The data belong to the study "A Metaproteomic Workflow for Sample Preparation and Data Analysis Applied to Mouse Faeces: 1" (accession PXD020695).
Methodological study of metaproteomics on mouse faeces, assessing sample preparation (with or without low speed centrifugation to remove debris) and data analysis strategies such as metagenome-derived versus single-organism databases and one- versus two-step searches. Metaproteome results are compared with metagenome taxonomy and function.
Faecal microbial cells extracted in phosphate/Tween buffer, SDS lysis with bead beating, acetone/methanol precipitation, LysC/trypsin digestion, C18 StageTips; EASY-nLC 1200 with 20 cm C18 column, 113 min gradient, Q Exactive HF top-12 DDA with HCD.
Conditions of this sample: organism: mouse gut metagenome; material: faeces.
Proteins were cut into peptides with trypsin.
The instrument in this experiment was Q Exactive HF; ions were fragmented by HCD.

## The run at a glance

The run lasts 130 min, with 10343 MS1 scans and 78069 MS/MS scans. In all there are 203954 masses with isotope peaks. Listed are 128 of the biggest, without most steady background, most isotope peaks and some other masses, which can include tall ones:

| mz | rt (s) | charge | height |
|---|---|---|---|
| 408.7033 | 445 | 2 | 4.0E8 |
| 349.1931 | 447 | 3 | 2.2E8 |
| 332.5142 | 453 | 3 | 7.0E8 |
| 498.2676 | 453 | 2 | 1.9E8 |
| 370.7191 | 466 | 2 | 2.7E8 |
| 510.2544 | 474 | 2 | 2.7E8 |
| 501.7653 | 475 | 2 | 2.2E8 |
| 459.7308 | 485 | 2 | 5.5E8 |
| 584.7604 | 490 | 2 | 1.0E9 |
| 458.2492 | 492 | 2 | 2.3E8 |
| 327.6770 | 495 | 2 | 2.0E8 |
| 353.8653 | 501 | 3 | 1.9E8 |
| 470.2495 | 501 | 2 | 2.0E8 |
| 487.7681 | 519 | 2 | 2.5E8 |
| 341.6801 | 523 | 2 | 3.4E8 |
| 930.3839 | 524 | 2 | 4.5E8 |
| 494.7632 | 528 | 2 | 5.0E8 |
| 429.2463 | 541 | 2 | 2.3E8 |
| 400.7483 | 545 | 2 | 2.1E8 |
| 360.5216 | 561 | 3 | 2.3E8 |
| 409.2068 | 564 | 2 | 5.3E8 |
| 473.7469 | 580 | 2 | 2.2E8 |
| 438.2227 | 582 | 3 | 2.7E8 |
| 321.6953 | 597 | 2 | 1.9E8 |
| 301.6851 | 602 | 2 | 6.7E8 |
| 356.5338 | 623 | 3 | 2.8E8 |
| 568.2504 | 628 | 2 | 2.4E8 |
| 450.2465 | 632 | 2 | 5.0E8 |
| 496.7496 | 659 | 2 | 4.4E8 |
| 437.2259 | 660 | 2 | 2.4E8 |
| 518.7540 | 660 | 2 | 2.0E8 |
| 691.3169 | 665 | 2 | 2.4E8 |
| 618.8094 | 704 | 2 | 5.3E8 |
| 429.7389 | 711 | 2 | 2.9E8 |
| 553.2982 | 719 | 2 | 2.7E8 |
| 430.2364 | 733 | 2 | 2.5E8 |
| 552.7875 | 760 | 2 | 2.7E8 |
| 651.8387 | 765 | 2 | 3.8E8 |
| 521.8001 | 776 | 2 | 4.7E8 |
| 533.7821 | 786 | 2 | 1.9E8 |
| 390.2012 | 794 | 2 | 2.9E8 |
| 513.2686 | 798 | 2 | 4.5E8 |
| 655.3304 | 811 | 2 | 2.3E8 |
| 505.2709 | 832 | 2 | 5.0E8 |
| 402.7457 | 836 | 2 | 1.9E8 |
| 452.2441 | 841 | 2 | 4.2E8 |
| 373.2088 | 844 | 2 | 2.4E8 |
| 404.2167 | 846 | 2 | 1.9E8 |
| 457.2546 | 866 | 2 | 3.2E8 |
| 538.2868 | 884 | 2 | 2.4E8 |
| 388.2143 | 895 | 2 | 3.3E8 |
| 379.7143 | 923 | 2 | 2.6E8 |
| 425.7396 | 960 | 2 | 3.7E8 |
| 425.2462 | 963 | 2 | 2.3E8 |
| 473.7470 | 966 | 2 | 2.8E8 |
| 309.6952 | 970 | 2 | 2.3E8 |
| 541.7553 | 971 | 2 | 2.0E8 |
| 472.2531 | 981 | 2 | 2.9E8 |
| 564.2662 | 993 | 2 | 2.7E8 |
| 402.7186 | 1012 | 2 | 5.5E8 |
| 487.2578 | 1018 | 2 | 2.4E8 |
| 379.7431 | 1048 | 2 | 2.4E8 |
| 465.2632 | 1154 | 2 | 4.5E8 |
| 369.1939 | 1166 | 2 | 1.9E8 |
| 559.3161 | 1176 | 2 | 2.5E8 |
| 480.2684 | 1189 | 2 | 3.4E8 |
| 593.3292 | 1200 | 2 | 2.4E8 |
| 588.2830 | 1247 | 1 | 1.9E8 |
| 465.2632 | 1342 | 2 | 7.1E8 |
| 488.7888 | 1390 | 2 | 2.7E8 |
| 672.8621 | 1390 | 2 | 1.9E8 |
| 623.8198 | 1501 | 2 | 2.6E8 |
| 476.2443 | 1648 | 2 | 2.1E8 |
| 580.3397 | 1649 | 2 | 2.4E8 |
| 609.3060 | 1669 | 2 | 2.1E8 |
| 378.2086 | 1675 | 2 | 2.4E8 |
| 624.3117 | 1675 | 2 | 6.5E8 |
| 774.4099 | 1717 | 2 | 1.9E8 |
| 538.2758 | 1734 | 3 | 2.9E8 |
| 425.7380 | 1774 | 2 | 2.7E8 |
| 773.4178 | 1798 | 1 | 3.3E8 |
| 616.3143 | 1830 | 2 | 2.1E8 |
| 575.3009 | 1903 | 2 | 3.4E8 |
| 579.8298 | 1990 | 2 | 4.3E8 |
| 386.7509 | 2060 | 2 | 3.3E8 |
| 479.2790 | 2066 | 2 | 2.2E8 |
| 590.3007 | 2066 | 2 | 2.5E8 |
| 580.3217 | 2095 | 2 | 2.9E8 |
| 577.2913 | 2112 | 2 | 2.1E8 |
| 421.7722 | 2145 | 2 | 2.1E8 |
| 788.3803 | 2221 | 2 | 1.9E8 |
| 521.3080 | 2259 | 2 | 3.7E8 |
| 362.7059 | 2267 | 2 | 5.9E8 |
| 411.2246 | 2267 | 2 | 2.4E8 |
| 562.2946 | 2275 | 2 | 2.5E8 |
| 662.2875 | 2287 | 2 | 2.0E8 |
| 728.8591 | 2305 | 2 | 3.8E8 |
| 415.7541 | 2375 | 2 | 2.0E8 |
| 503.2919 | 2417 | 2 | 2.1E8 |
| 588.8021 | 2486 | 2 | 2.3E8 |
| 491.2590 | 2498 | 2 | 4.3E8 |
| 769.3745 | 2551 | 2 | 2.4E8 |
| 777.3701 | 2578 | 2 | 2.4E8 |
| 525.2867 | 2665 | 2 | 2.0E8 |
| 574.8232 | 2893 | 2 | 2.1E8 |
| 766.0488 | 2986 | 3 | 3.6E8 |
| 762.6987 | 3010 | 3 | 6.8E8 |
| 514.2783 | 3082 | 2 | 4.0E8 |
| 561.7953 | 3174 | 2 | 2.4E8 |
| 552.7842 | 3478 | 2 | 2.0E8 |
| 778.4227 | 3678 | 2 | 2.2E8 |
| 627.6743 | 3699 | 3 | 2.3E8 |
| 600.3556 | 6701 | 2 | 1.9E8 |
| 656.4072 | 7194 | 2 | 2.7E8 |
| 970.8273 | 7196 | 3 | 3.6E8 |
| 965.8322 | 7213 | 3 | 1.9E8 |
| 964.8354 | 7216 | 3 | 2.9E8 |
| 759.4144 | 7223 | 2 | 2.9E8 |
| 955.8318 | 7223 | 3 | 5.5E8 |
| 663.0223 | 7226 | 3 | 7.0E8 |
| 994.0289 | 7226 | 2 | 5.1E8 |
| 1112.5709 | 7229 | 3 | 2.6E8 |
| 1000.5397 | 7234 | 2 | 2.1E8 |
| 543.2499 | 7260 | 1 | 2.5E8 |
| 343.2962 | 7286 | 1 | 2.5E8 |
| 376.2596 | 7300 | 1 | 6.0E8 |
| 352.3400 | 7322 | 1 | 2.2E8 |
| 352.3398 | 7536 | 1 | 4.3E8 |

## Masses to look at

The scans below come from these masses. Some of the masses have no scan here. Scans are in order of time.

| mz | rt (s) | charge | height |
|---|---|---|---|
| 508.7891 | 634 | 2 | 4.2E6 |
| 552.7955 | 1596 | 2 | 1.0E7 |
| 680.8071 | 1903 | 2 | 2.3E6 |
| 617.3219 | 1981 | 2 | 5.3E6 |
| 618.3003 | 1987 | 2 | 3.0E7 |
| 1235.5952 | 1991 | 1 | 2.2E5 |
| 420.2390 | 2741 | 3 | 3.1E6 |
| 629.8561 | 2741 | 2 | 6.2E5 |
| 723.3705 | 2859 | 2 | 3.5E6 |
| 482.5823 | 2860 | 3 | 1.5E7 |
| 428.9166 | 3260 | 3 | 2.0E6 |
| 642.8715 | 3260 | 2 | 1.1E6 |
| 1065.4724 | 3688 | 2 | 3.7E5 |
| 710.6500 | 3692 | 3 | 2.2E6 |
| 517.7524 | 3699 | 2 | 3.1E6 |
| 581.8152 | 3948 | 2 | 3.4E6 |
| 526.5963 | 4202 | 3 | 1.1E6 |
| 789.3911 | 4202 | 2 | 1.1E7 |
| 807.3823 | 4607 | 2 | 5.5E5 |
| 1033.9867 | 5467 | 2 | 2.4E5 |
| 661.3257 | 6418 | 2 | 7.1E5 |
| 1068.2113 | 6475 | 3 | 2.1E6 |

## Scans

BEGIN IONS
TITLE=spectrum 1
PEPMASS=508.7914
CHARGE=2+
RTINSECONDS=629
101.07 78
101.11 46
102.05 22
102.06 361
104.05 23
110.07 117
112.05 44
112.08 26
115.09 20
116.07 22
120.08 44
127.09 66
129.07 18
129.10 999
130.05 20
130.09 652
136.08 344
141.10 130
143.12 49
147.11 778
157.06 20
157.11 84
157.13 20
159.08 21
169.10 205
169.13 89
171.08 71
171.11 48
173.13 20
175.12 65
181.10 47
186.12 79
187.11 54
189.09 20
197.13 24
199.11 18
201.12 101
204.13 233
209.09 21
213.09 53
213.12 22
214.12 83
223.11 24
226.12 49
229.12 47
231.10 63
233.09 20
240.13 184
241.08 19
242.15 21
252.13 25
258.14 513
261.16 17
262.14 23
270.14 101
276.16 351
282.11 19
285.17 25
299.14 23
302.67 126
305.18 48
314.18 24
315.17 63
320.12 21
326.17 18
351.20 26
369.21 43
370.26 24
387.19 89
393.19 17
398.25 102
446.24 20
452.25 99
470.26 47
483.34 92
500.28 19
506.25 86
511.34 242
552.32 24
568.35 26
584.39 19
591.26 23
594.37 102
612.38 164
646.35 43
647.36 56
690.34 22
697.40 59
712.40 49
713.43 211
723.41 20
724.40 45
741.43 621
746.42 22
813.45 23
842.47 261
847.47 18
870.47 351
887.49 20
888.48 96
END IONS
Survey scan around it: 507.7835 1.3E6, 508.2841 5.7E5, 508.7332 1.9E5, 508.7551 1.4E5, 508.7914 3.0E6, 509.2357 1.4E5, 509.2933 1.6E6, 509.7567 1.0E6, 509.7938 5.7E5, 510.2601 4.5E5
Ion assignments: 101.07 immonium Q; 101.11 immonium K; 102.06 immonium E; 129.10 y1-H2O; 130.09 y1-NH3; 147.11 y1; 213.09 int. TE-H2O; 231.10 int. TE; 242.15 int. QL; 258.14 y2-H2O; 276.16 y2; 285.17 b2; 370.26 a3; 387.19 y3-H2O; 398.25 b3; 483.34 a4; 500.28 precursor-NH3++; 506.25 y4; 511.34 b4; 584.39 a5; 594.37 b5-H2O; 612.38 b5; 713.43 a6; 723.41 b6-H2O; 724.40 b6-NH3; 741.43 b6; 842.47 a7; 870.47 b7
Top candidate: RQLITEEK
Assignment confidence: high, 99%
Alternative assignments: none in contention

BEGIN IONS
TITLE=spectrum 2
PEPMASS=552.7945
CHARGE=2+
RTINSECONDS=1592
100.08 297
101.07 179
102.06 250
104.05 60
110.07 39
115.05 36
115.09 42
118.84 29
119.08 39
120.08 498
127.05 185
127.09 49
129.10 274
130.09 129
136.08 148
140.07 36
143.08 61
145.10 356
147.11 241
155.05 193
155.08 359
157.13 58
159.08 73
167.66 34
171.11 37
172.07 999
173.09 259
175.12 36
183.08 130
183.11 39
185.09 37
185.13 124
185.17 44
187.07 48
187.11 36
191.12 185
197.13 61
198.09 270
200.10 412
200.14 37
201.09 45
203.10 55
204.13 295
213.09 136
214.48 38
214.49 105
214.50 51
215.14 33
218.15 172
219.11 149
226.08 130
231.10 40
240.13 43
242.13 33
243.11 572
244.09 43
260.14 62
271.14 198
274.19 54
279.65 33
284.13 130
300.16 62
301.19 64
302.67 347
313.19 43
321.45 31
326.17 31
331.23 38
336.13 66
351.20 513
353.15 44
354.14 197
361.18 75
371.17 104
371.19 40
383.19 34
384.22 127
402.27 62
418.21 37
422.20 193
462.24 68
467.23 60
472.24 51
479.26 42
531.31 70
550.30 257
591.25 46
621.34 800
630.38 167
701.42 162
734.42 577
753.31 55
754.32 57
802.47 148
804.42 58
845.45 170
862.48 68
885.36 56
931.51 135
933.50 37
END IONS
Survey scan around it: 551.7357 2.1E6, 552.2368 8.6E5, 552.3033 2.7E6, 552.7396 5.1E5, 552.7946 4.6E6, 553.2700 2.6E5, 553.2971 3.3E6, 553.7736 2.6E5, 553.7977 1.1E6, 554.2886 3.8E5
Ion assignments: 101.07 immonium Q; 115.09 int. AA-CO; 120.08 immonium F; 129.10 y1-H2O; 130.09 y1-NH3; 143.08 int. AA; 147.11 y1; 155.05 b2-NH3; 157.13 int. IA-CO; 172.07 b2; 185.13 int. IA; 187.11 y2-NH3; 200.10 int. AQ; 204.13 y2; 226.08 b3-NH3; 243.11 b3; 271.14 int. AAQ; 313.19 int. AQI; 351.20 y3; 353.15 b4-H2O; 354.14 b4-NH3; 371.17 b4; 384.22 int. AQIA; 418.21 int. AAQF; 462.24 y4-NH3; 467.23 b5-NH3; 479.26 y4; 550.30 y5; 621.34 y6; 734.42 y7; 845.45 y8-NH3; 862.48 y8
Top candidate: GNAQIAAQFGK
Assignment confidence: high, 99%
Alternative assignments: none in contention

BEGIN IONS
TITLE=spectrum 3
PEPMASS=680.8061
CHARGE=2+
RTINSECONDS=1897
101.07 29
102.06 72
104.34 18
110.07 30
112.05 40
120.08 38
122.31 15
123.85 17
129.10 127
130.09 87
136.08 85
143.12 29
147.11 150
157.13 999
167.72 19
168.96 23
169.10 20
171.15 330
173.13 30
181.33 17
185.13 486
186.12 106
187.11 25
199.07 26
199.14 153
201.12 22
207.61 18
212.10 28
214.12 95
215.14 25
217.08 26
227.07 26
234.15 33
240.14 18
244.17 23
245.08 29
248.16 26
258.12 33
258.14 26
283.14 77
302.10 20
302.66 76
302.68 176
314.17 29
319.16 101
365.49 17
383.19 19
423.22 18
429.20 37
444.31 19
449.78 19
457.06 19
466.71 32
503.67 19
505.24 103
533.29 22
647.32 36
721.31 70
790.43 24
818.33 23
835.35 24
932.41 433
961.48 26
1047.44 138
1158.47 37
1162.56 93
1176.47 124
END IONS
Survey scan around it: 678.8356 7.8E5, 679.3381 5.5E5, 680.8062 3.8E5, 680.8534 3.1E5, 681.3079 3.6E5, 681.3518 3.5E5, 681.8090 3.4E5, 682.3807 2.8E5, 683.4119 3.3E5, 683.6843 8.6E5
Ion assignments: 102.06 immonium E; 129.10 y1-H2O; 130.09 y1-NH3; 147.11 y1; 157.13 a2; 185.13 b2; 199.07 int. SQ[Deamidated]-H2O; 212.10 int. PN; 217.08 int. SQ[Deamidated]; 227.07 int. ED-H2O; 245.08 int. ED; 314.17 b3; 319.16 y3; 429.20 b4; 466.71 y8++; 505.24 y4; 721.31 y6; 818.33 y7-NH3; 835.35 y7; 932.41 y8; 1047.44 y9; 1158.47 y10-H2O; 1176.47 y10
Top candidate: ALEDPNSQ[Deamidated]WGDK
Assignment confidence: fairly high, 95%
Alternative assignments: none in contention

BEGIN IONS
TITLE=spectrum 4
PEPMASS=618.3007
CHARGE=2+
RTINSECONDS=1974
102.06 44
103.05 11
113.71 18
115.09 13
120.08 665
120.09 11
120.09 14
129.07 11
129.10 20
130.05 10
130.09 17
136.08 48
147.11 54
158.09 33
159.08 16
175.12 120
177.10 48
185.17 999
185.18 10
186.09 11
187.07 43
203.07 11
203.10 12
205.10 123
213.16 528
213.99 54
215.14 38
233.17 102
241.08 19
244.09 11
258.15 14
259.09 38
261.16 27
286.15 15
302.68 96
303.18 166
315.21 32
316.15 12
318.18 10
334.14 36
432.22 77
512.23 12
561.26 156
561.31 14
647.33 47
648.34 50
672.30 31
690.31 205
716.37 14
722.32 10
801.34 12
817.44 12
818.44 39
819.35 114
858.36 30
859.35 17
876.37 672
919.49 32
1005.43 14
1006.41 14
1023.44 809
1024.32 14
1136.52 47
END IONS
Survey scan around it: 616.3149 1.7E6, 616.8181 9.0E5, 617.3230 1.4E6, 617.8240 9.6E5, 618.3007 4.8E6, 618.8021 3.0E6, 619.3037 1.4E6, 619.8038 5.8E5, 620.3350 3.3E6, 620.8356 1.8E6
Ion assignments: 102.06 immonium E; 120.08 immonium F; 158.09 y1-NH3; 159.08 int. GE-CO; 175.12 y1; 177.10 int. FG-CO; 185.17 a2; 187.07 int. GE; 205.10 int. FG; 213.16 b2; 233.17 int. LF-CO; 241.08 int. EE-H2O; 259.09 int. EE; 261.16 int. LF; 286.15 y2-NH3; 303.18 y2; 318.18 int. LFG; 334.14 int. FGE; 432.22 y3; 512.23 y8++; 561.26 y4; 672.30 y5-H2O; 690.31 y5; 801.34 y6-H2O; 819.35 y6; 858.36 y7-H2O; 859.35 y7-NH3; 876.37 y7; 1005.43 y8-H2O; 1006.41 y8-NH3; 1023.44 y8; 1136.52 y9
Top candidate: VLFGEEEEQR
Assignment confidence: high, 99%
Alternative assignments: none in contention

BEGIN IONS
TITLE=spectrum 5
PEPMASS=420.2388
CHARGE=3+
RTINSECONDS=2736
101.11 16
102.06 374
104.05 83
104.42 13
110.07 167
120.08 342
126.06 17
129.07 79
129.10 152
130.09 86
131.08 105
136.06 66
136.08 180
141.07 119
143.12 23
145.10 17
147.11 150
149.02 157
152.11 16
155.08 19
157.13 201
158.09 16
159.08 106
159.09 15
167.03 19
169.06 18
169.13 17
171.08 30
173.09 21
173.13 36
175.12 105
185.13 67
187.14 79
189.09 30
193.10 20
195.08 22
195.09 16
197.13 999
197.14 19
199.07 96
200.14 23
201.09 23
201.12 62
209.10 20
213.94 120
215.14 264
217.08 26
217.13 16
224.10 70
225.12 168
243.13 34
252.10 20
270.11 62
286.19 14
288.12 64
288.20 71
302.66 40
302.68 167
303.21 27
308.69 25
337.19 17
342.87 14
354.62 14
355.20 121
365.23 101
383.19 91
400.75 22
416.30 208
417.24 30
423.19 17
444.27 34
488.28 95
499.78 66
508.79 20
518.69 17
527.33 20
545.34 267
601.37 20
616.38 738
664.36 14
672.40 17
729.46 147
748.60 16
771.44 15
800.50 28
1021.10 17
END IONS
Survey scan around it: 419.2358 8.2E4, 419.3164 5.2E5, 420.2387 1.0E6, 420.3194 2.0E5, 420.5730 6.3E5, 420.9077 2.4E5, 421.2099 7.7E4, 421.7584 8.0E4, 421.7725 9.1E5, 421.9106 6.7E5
Ion assignments: 101.11 immonium K; 102.06 a1; 129.10 y1-H2O; 130.09 y1-NH3; 147.11 y1; 200.14 y3-NH3++; 215.14 a2; 225.12 b2-H2O; 243.13 b2; 270.11 int. ESA-H2O; 286.19 y2-NH3; 288.12 int. ESA; 303.21 y2; 308.69 y5++; 365.23 y6++; 400.75 y7++; 416.30 y3; 444.27 y8++; 499.78 y9-H2O++; 508.79 y9++; 527.33 y4-H2O; 545.34 y4; 616.38 y5; 729.46 y6; 800.50 y7
Top candidate: ELESAIAELRK
Assignment confidence: high, 99%
Alternative assignments: none in contention

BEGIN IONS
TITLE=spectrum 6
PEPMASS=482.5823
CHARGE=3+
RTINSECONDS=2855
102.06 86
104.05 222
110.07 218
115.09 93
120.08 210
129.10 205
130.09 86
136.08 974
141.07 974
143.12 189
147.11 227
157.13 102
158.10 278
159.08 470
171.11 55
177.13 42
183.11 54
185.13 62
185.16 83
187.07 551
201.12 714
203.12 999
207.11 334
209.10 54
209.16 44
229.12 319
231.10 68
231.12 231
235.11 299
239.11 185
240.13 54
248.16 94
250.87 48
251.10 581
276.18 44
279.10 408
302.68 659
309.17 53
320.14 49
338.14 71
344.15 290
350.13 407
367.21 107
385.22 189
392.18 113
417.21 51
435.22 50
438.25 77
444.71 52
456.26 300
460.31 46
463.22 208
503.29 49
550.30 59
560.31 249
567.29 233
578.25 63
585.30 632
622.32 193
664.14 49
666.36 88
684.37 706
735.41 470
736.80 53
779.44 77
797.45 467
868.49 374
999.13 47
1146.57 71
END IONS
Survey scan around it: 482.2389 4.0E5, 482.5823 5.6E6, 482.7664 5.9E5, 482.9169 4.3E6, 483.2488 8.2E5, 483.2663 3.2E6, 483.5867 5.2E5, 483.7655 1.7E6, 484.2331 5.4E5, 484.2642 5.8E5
Ion assignments: 102.06 immonium E; 110.07 immonium H; 129.10 y1-H2O; 130.09 y1-NH3; 136.08 immonium Y; 147.11 y1; 159.08 a2; 187.07 b2; 248.16 y2; 320.14 int. EAH-H2O; 338.14 int. EAH; 344.15 int. DID; 350.13 int. DYA; 367.21 y3-H2O; 385.22 y3; 392.18 int. IDY; 438.25 y4-H2O; 456.26 y4; 463.22 int. IDYA; 567.29 y5-H2O; 578.25 b5; 585.30 y5; 666.36 y6-H2O; 684.37 y6; 779.44 y7-H2O; 797.45 y7; 868.49 y8; 1146.57 y10
Top candidate: ADIDYALVEAHTK
Assignment confidence: high, 99%
Alternative assignments: none in contention

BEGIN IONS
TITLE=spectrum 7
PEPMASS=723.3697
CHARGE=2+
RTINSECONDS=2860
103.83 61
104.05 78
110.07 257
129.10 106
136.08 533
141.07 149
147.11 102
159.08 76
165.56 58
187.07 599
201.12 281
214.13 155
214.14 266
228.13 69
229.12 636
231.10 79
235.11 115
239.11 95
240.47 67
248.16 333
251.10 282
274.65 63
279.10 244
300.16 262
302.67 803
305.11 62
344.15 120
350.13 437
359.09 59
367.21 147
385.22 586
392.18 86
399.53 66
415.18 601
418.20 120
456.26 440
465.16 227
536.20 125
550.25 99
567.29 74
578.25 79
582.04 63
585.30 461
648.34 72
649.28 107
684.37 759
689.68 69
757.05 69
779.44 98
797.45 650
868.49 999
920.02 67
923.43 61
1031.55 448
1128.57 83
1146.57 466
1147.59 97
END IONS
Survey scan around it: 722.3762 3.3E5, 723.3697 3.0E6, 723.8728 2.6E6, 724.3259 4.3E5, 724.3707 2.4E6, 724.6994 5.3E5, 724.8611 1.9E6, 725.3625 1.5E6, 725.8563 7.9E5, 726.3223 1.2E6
The same neutral mass as scan 6, in a different charge state and at about the same time. Recurring here: scan 6's y2, y3, y4, y5, y6, y7, y8 and y10.
Ion assignments: 110.07 immonium H; 129.10 y1-H2O; 136.08 immonium Y; 147.11 y1; 159.08 a2; 187.07 b2; 201.12 int. DI-CO; 229.12 int. DI; 235.11 int. YA; 239.11 int. HT; 248.16 y2; 251.10 int. DY-CO; 279.10 int. DY; 300.16 b3; 344.15 int. DID; 350.13 int. DYA; 367.21 y3-H2O; 385.22 y3; 392.18 int. IDY; 415.18 b4; 456.26 y4; 550.25 a5; 567.29 y5-H2O; 578.25 b5; 585.30 y5; 649.28 b6; 684.37 y6; 779.44 y7-H2O; 797.45 y7; 868.49 y8; 1031.55 y9; 1128.57 y10-H2O; 1146.57 y10
Top candidate: ADIDYALVEAHTK
Assignment confidence: high, 99%
Alternative assignments: none in contention

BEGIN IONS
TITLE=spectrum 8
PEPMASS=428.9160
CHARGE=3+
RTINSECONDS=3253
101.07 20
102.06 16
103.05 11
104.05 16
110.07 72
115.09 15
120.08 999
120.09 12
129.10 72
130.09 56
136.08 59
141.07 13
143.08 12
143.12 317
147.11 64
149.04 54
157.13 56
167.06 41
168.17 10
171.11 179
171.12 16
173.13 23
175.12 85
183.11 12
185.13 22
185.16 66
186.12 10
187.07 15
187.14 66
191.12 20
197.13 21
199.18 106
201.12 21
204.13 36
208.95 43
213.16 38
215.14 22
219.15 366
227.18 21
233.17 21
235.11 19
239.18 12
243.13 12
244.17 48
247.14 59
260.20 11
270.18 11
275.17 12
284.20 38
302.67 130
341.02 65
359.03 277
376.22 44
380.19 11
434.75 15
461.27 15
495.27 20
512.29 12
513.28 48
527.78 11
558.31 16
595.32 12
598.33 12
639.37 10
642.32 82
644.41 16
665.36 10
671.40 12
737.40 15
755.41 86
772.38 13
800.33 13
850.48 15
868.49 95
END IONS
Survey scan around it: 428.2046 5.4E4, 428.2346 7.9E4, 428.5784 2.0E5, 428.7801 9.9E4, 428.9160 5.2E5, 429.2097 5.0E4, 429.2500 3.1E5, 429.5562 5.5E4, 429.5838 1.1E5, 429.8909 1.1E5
Ion assignments: 102.06 immonium E; 110.07 immonium H; 120.08 immonium F; 129.10 y1-H2O; 130.09 y1-NH3; 143.12 int. VA-CO; 147.11 y1; 171.11 int. VA; 185.16 int. VL-CO; 186.12 y2-H2O; 199.18 int. LI-CO; 204.13 y2; 213.16 int. VL; 215.14 int. IE-CO; 219.15 a2; 227.18 int. LI; 243.13 int. IE; 247.14 b2; 270.18 int. VAV; 275.17 y3; 284.20 int. AVL; 376.22 y4; 380.19 int. IEH; 434.75 y8++; 495.27 y5-H2O; 513.28 y5; 642.32 y6; 737.40 y7-H2O; 755.41 y7; 850.48 y8-H2O; 868.49 y8
Top candidate: FVAVLIEHTAGK
Assignment confidence: high, 99%
Alternative assignments: none in contention

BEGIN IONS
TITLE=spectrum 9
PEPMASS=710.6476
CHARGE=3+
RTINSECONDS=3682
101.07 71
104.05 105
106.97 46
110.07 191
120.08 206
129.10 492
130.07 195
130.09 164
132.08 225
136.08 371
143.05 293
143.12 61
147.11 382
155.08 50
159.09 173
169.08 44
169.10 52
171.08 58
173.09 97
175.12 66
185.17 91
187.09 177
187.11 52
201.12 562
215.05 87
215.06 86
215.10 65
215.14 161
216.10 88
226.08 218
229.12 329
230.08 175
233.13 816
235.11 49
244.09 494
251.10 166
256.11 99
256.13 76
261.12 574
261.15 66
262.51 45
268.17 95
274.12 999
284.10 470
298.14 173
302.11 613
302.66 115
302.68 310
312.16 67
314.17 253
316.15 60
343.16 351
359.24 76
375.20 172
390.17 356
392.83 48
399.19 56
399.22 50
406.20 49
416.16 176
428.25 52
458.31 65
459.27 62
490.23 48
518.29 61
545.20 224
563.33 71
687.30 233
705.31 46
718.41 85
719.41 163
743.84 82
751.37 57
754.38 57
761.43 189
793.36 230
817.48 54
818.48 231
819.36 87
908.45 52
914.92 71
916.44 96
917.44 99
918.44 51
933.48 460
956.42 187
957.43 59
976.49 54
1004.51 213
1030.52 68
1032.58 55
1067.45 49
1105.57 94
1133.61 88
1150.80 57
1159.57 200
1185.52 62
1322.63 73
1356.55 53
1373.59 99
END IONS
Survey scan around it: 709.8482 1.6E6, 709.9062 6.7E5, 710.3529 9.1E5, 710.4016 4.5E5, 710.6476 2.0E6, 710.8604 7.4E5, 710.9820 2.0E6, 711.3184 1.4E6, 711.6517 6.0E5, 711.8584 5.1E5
Ion assignments: 101.07 immonium Q; 104.05 immonium M; 110.07 immonium H; 129.10 y1-H2O; 130.09 y1-NH3; 147.11 y1; 159.09 immonium W; 261.15 y2; 274.12 a2; 284.10 b2-H2O; 302.11 b2; 343.16 int. NEV; 375.20 y3; 399.22 int. EVIG; 416.16 b3; 490.23 y4; 545.20 b4; 687.30 y12++; 705.31 y6; 743.84 y13++; 819.36 y7; 914.92 y16++; 956.42 y8; 1067.45 y9-NH3; 1185.52 y10; 1356.55 y12-NH3; 1373.59 y12
Top candidate: DWNEVIGMTQHNTNDNNK
Assignment confidence: high, 99%
Alternative assignments: none in contention

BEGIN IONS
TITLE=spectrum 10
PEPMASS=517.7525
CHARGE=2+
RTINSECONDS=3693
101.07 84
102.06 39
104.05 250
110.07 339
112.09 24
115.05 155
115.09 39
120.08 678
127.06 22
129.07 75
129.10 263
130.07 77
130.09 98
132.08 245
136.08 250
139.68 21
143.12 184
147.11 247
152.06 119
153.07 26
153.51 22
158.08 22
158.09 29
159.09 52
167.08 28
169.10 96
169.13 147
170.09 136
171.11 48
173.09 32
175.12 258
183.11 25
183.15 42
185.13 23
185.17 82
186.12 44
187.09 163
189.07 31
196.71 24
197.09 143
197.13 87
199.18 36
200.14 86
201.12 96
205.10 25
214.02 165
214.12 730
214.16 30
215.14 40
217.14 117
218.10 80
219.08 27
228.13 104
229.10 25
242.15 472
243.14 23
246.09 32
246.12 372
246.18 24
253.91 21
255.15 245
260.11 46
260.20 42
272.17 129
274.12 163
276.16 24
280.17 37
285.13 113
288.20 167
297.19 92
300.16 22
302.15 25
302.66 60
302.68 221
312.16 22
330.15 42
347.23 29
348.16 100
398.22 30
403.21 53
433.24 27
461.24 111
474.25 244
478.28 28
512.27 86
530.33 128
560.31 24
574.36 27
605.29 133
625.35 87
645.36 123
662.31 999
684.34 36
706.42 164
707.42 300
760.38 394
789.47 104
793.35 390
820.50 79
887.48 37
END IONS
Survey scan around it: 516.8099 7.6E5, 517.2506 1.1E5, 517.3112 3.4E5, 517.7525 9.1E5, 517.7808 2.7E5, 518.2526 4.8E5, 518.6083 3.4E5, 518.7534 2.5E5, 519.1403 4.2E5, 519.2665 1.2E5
Ion assignments: 101.07 a2; 104.05 immonium M; 112.09 immonium R-NH3; 129.07 b2; 158.09 y1-NH3; 175.12 y1; 214.16 a3; 242.15 b3; 255.15 y2-NH3; 260.11 int. GMA; 272.17 y2; 302.15 int. GLM; 403.21 y3; 474.25 y4; 605.29 y5; 662.31 y6; 793.35 y7
Top candidate: AGLMGMAMPR
Assignment confidence: high, 99%
Alternative assignments: none in contention

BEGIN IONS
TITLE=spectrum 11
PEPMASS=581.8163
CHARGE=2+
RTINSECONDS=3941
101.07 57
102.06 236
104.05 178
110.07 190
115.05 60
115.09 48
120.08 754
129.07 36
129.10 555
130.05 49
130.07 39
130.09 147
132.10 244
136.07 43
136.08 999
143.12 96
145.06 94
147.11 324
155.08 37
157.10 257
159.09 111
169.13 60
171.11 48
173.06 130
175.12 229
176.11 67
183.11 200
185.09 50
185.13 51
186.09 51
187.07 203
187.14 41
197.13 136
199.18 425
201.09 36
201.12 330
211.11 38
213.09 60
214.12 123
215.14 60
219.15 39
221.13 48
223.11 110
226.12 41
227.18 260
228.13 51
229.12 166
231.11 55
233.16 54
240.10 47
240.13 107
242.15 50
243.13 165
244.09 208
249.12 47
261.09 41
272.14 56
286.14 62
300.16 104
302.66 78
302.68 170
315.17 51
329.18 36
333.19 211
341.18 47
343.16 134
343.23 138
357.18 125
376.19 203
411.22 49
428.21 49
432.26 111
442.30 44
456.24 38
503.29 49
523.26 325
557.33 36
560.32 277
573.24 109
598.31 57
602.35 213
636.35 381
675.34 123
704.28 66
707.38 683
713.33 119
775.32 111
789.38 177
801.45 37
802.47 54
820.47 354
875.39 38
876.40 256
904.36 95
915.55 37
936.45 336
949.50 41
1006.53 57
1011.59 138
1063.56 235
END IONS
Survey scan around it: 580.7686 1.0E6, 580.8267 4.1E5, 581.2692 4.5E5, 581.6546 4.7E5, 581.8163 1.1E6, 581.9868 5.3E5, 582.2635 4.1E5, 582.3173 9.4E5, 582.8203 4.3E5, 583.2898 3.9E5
Ion assignments: 102.06 immonium E; 120.08 immonium F; 129.10 a2; 157.10 b2; 175.12 y1; 214.12 b3; 244.09 int. GGE; 272.14 y2-NH3; 300.16 int. GEL; 315.17 a4; 343.16 b4; 357.18 int. GGEL; 376.19 y3; 456.24 b5; 523.26 y4; 636.35 y5; 707.38 y6; 820.47 y7; 949.50 y8; 1006.53 y9; 1063.56 y10
Top candidate: VGGELALFSNR
Assignment confidence: high, 99%
Alternative assignments: none in contention

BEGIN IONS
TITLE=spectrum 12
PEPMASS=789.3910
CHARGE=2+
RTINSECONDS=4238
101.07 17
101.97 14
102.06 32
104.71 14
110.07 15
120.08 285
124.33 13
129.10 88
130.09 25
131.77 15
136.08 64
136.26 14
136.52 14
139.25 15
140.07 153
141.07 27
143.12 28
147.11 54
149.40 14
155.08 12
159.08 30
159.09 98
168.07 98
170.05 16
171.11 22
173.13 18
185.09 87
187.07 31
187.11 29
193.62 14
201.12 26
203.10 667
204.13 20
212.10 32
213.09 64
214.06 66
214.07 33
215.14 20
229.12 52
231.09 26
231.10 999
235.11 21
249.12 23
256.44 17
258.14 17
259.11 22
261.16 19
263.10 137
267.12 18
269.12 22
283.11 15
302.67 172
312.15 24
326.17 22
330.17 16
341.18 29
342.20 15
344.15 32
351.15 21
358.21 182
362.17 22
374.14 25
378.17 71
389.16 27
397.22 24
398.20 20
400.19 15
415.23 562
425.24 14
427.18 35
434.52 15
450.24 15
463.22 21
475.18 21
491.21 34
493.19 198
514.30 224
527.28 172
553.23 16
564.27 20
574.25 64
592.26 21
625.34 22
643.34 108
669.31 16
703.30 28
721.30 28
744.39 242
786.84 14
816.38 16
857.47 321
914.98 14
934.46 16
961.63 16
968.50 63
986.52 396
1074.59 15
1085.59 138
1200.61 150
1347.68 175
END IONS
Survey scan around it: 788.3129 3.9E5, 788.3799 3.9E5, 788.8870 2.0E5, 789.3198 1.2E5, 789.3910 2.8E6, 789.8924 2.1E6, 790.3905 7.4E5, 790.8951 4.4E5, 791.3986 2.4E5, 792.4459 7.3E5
Ion assignments: 102.06 immonium E; 120.08 immonium F; 129.10 y1-H2O; 130.09 y1-NH3; 147.11 y1; 155.08 int. GP; 201.12 int. VE-CO; 203.10 a2; 212.10 int. PN; 213.09 b2-H2O; 215.14 int. LT; 229.12 int. VE; 231.10 b2; 235.11 int. FD-CO; 261.16 y2; 263.10 int. FD; 269.12 int. GPN; 312.15 int. TEV-H2O; 330.17 int. TEV; 341.18 y3-NH3; 342.20 int. VEL; 344.15 int. DVE; 358.21 y3; 362.17 int. FDV; 378.17 b3; 397.22 y4-H2O; 398.20 y4-NH3; 415.23 y4; 475.18 b4-H2O; 491.21 int. EFDV; 493.19 b4; 514.30 y5; 564.27 a5; 574.25 b5-H2O; 592.26 b5; 625.34 y6-H2O; 643.34 y6; 703.30 b6-H2O; 721.30 b6; 744.39 y7; 816.38 b7-H2O; 857.47 y8; 968.50 y9-H2O; 986.52 y9; 1085.59 y10; 1200.61 y11; 1347.68 y12
Top candidate: TEFDVELTEVGPNK
Assignment confidence: high, 99%
Alternative assignments: none in contention

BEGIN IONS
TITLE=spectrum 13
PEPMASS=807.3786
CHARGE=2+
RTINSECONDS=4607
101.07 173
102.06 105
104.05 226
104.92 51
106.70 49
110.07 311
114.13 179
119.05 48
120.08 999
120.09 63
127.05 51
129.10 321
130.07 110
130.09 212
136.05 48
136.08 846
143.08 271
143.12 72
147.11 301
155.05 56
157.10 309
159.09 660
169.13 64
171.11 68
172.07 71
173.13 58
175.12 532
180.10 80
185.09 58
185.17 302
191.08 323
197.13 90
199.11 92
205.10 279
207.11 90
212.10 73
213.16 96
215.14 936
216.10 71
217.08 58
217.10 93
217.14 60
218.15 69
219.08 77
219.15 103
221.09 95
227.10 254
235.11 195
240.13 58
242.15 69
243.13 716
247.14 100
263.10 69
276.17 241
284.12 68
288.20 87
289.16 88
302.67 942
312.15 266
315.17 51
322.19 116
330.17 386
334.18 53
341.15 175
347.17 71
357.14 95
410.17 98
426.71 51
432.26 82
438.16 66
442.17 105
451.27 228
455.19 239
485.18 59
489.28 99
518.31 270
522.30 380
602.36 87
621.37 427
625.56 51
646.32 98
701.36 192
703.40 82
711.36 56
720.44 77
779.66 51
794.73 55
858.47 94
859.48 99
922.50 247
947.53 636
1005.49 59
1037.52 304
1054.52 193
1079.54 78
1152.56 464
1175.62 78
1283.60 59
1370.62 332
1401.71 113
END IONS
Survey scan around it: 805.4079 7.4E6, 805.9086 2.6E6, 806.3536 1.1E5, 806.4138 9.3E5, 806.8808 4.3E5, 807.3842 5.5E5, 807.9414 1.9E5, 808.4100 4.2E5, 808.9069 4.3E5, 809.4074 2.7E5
Ion assignments: 102.06 immonium E; 104.05 immonium M; 136.08 immonium Y; 175.12 y1; 215.14 a2; 243.13 b2; 288.20 y2; 312.15 b3-H2O; 330.17 b3; 334.18 int. VAY; 451.27 y3; 522.30 y4; 621.37 y5; 720.44 y6; 922.50 y8; 1037.52 y9; 1152.56 y10; 1283.60 y11; 1370.62 y12
Top candidate: LESMDDDSVVAYIR selected as M+1
Assignment confidence: high, 99%
Alternative assignments: none in contention

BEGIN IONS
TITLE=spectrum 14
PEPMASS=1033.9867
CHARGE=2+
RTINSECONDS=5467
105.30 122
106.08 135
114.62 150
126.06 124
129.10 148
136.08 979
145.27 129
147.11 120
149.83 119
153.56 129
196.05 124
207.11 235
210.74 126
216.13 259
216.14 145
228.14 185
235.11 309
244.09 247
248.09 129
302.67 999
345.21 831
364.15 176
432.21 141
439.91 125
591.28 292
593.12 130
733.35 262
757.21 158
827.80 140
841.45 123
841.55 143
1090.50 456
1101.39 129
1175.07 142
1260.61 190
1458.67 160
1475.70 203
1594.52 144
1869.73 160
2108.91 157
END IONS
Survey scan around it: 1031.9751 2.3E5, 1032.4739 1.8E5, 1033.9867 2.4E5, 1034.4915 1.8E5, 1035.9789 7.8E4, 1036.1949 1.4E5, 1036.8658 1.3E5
Ion assignments: 129.10 y1-H2O; 136.08 immonium Y; 147.11 y1; 207.11 a2; 228.14 int. NL; 235.11 b2; 244.09 int. EN; 345.21 y3; 364.15 b3; 591.28 b5; 733.35 y6; 1090.50 y9; 1260.61 y11; 1458.67 y13-NH3; 1475.70 y13
Top candidate: YAENLNTGLIEDWSDPTK selected as M+1
Assignment confidence: medium, 80%
Alternative assignments: YAEN[Deamidated]LNTGLIEDWSDPTK [very low, 10%]
Deamidation and a 13C precursor both add about 1 Da.

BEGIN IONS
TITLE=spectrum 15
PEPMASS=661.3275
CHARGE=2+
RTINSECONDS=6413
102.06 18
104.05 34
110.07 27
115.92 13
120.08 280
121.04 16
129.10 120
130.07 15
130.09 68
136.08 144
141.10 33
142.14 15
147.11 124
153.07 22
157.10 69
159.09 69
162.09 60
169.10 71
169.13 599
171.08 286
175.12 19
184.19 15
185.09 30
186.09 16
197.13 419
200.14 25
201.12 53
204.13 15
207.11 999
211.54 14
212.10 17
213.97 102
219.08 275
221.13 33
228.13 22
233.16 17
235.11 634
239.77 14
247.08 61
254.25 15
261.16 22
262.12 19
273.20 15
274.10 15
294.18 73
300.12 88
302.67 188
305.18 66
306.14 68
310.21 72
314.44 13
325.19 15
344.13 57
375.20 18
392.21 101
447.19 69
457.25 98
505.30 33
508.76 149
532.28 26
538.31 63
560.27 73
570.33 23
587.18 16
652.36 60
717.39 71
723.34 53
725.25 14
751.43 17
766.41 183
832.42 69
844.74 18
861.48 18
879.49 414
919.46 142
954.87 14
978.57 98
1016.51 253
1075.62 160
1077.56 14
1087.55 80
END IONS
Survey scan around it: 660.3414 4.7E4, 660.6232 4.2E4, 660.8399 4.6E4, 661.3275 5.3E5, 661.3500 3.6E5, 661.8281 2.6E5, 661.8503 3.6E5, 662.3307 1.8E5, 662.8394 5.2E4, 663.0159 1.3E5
Ion assignments: 120.08 immonium F; 129.10 y1-H2O; 130.09 y1-NH3; 136.08 immonium Y; 141.10 int. AP-CO; 147.11 y1; 157.10 int. PS-CO; 169.10 int. AP; 185.09 int. PS; 207.11 a2; 233.16 int. FL-CO; 235.11 b2; 261.16 int. FL; 294.18 y2; 300.12 int. PSD; 306.14 b3; 447.19 int. PSDF; 457.25 y3; 508.76 y8++; 560.27 int. PSDFL; 570.33 y4; 717.39 y5; 723.34 int. PSDFLY; 832.42 y6; 919.46 y7; 1016.51 y8; 1087.55 y9
Top candidate: SFAPSDFLYFK
Assignment confidence: high, 99%
Alternative assignments: none in contention

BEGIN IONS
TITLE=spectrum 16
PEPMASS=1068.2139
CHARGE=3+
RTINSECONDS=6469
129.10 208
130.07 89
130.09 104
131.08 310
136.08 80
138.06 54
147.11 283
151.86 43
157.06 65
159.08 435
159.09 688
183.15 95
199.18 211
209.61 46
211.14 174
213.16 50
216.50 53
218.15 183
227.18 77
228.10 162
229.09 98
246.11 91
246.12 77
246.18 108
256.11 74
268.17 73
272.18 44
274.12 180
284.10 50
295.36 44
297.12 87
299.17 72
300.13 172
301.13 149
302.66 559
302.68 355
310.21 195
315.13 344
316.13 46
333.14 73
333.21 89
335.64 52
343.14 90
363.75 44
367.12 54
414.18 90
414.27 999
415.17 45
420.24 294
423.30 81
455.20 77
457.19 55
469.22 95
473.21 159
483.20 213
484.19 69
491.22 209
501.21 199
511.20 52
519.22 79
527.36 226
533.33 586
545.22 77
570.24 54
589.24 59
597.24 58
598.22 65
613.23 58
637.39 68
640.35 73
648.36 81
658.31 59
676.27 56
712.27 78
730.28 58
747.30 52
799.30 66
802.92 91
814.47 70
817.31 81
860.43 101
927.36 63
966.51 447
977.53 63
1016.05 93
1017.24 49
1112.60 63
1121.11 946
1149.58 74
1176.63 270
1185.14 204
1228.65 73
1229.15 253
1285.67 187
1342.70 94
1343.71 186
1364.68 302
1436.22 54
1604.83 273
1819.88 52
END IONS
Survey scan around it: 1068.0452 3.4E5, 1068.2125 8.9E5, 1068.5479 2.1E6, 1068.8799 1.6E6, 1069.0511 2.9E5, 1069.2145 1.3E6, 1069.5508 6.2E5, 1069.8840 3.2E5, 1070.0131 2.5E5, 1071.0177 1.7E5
Ion assignments: 129.10 y1-H2O; 130.09 y1-NH3; 131.08 a2; 147.11 y1; 159.08 b2; 159.09 immonium W; 183.15 int. PL-CO; 211.14 int. PL; 213.16 int. LV; 228.10 b3-H2O; 229.09 int. NN; 246.11 b3; 246.12 int. SW-CO; 246.18 y2; 256.11 int. SW-H2O; 274.12 int. SW; 301.13 int. WN; 310.21 int. PLV; 315.13 b4-H2O; 316.13 int. NNS; 333.14 b4; 333.21 y3; 415.17 int. WNN; 420.24 y4; 423.30 int. PLVL; 491.22 a5; 501.21 b5-H2O; 519.22 b5; 533.33 y5; 637.39 int. PLVLVD; 648.36 y6; 730.28 b7-NH3; 747.30 b7; 802.92 y15++; 817.31 b8-NH3; 860.43 y16++; 966.51 y18++; 1016.05 y19++; 1112.60 y21-NH3++; 1121.11 y21++; 1149.58 y11; 1176.63 y22-NH3++; 1185.14 y22++; 1228.65 y23++; 1285.67 y24++; 1342.70 y25++; 1604.83 y15
Top candidate: SASSWNNSQPLVLVDGIERPMSSVDISSVK
Assignment confidence: high, 99%
Alternative assignments: none in contention

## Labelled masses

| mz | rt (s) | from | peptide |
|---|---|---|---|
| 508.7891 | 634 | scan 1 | RQLITEEK |
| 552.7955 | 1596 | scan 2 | GNAQIAAQFGK |
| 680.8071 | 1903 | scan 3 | ALEDPNSQ[Deamidated]WGDK |
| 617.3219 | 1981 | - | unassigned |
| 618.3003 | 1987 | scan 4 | VLFGEEEEQR |
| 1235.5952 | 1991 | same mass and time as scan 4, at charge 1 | VLFGEEEEQR |
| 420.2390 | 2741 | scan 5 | ELESAIAELRK |
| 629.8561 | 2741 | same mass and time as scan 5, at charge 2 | ELESAIAELRK |
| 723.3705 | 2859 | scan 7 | ADIDYALVEAHTK |
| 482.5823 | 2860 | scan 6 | ADIDYALVEAHTK |
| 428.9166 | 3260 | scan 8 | FVAVLIEHTAGK |
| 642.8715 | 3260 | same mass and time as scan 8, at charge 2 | FVAVLIEHTAGK |
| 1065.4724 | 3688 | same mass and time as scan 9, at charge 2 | DWNEVIGMTQHNTNDNNK |
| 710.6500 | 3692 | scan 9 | DWNEVIGMTQHNTNDNNK |
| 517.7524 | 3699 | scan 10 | AGLMGMAMPR |
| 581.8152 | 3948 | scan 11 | VGGELALFSNR |
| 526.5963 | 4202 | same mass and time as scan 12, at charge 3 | TEFDVELTEVGPNK |
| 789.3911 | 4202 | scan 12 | TEFDVELTEVGPNK |
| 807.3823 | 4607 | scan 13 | LESMDDDSVVAYIR selected as M+1 |
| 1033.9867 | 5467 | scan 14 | YAENLNTGLIEDWSDPTK selected as M+1 (uncertain) |
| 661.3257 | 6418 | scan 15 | SFAPSDFLYFK |
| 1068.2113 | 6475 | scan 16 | SASSWNNSQPLVLVDGIERPMSSVDISSVK |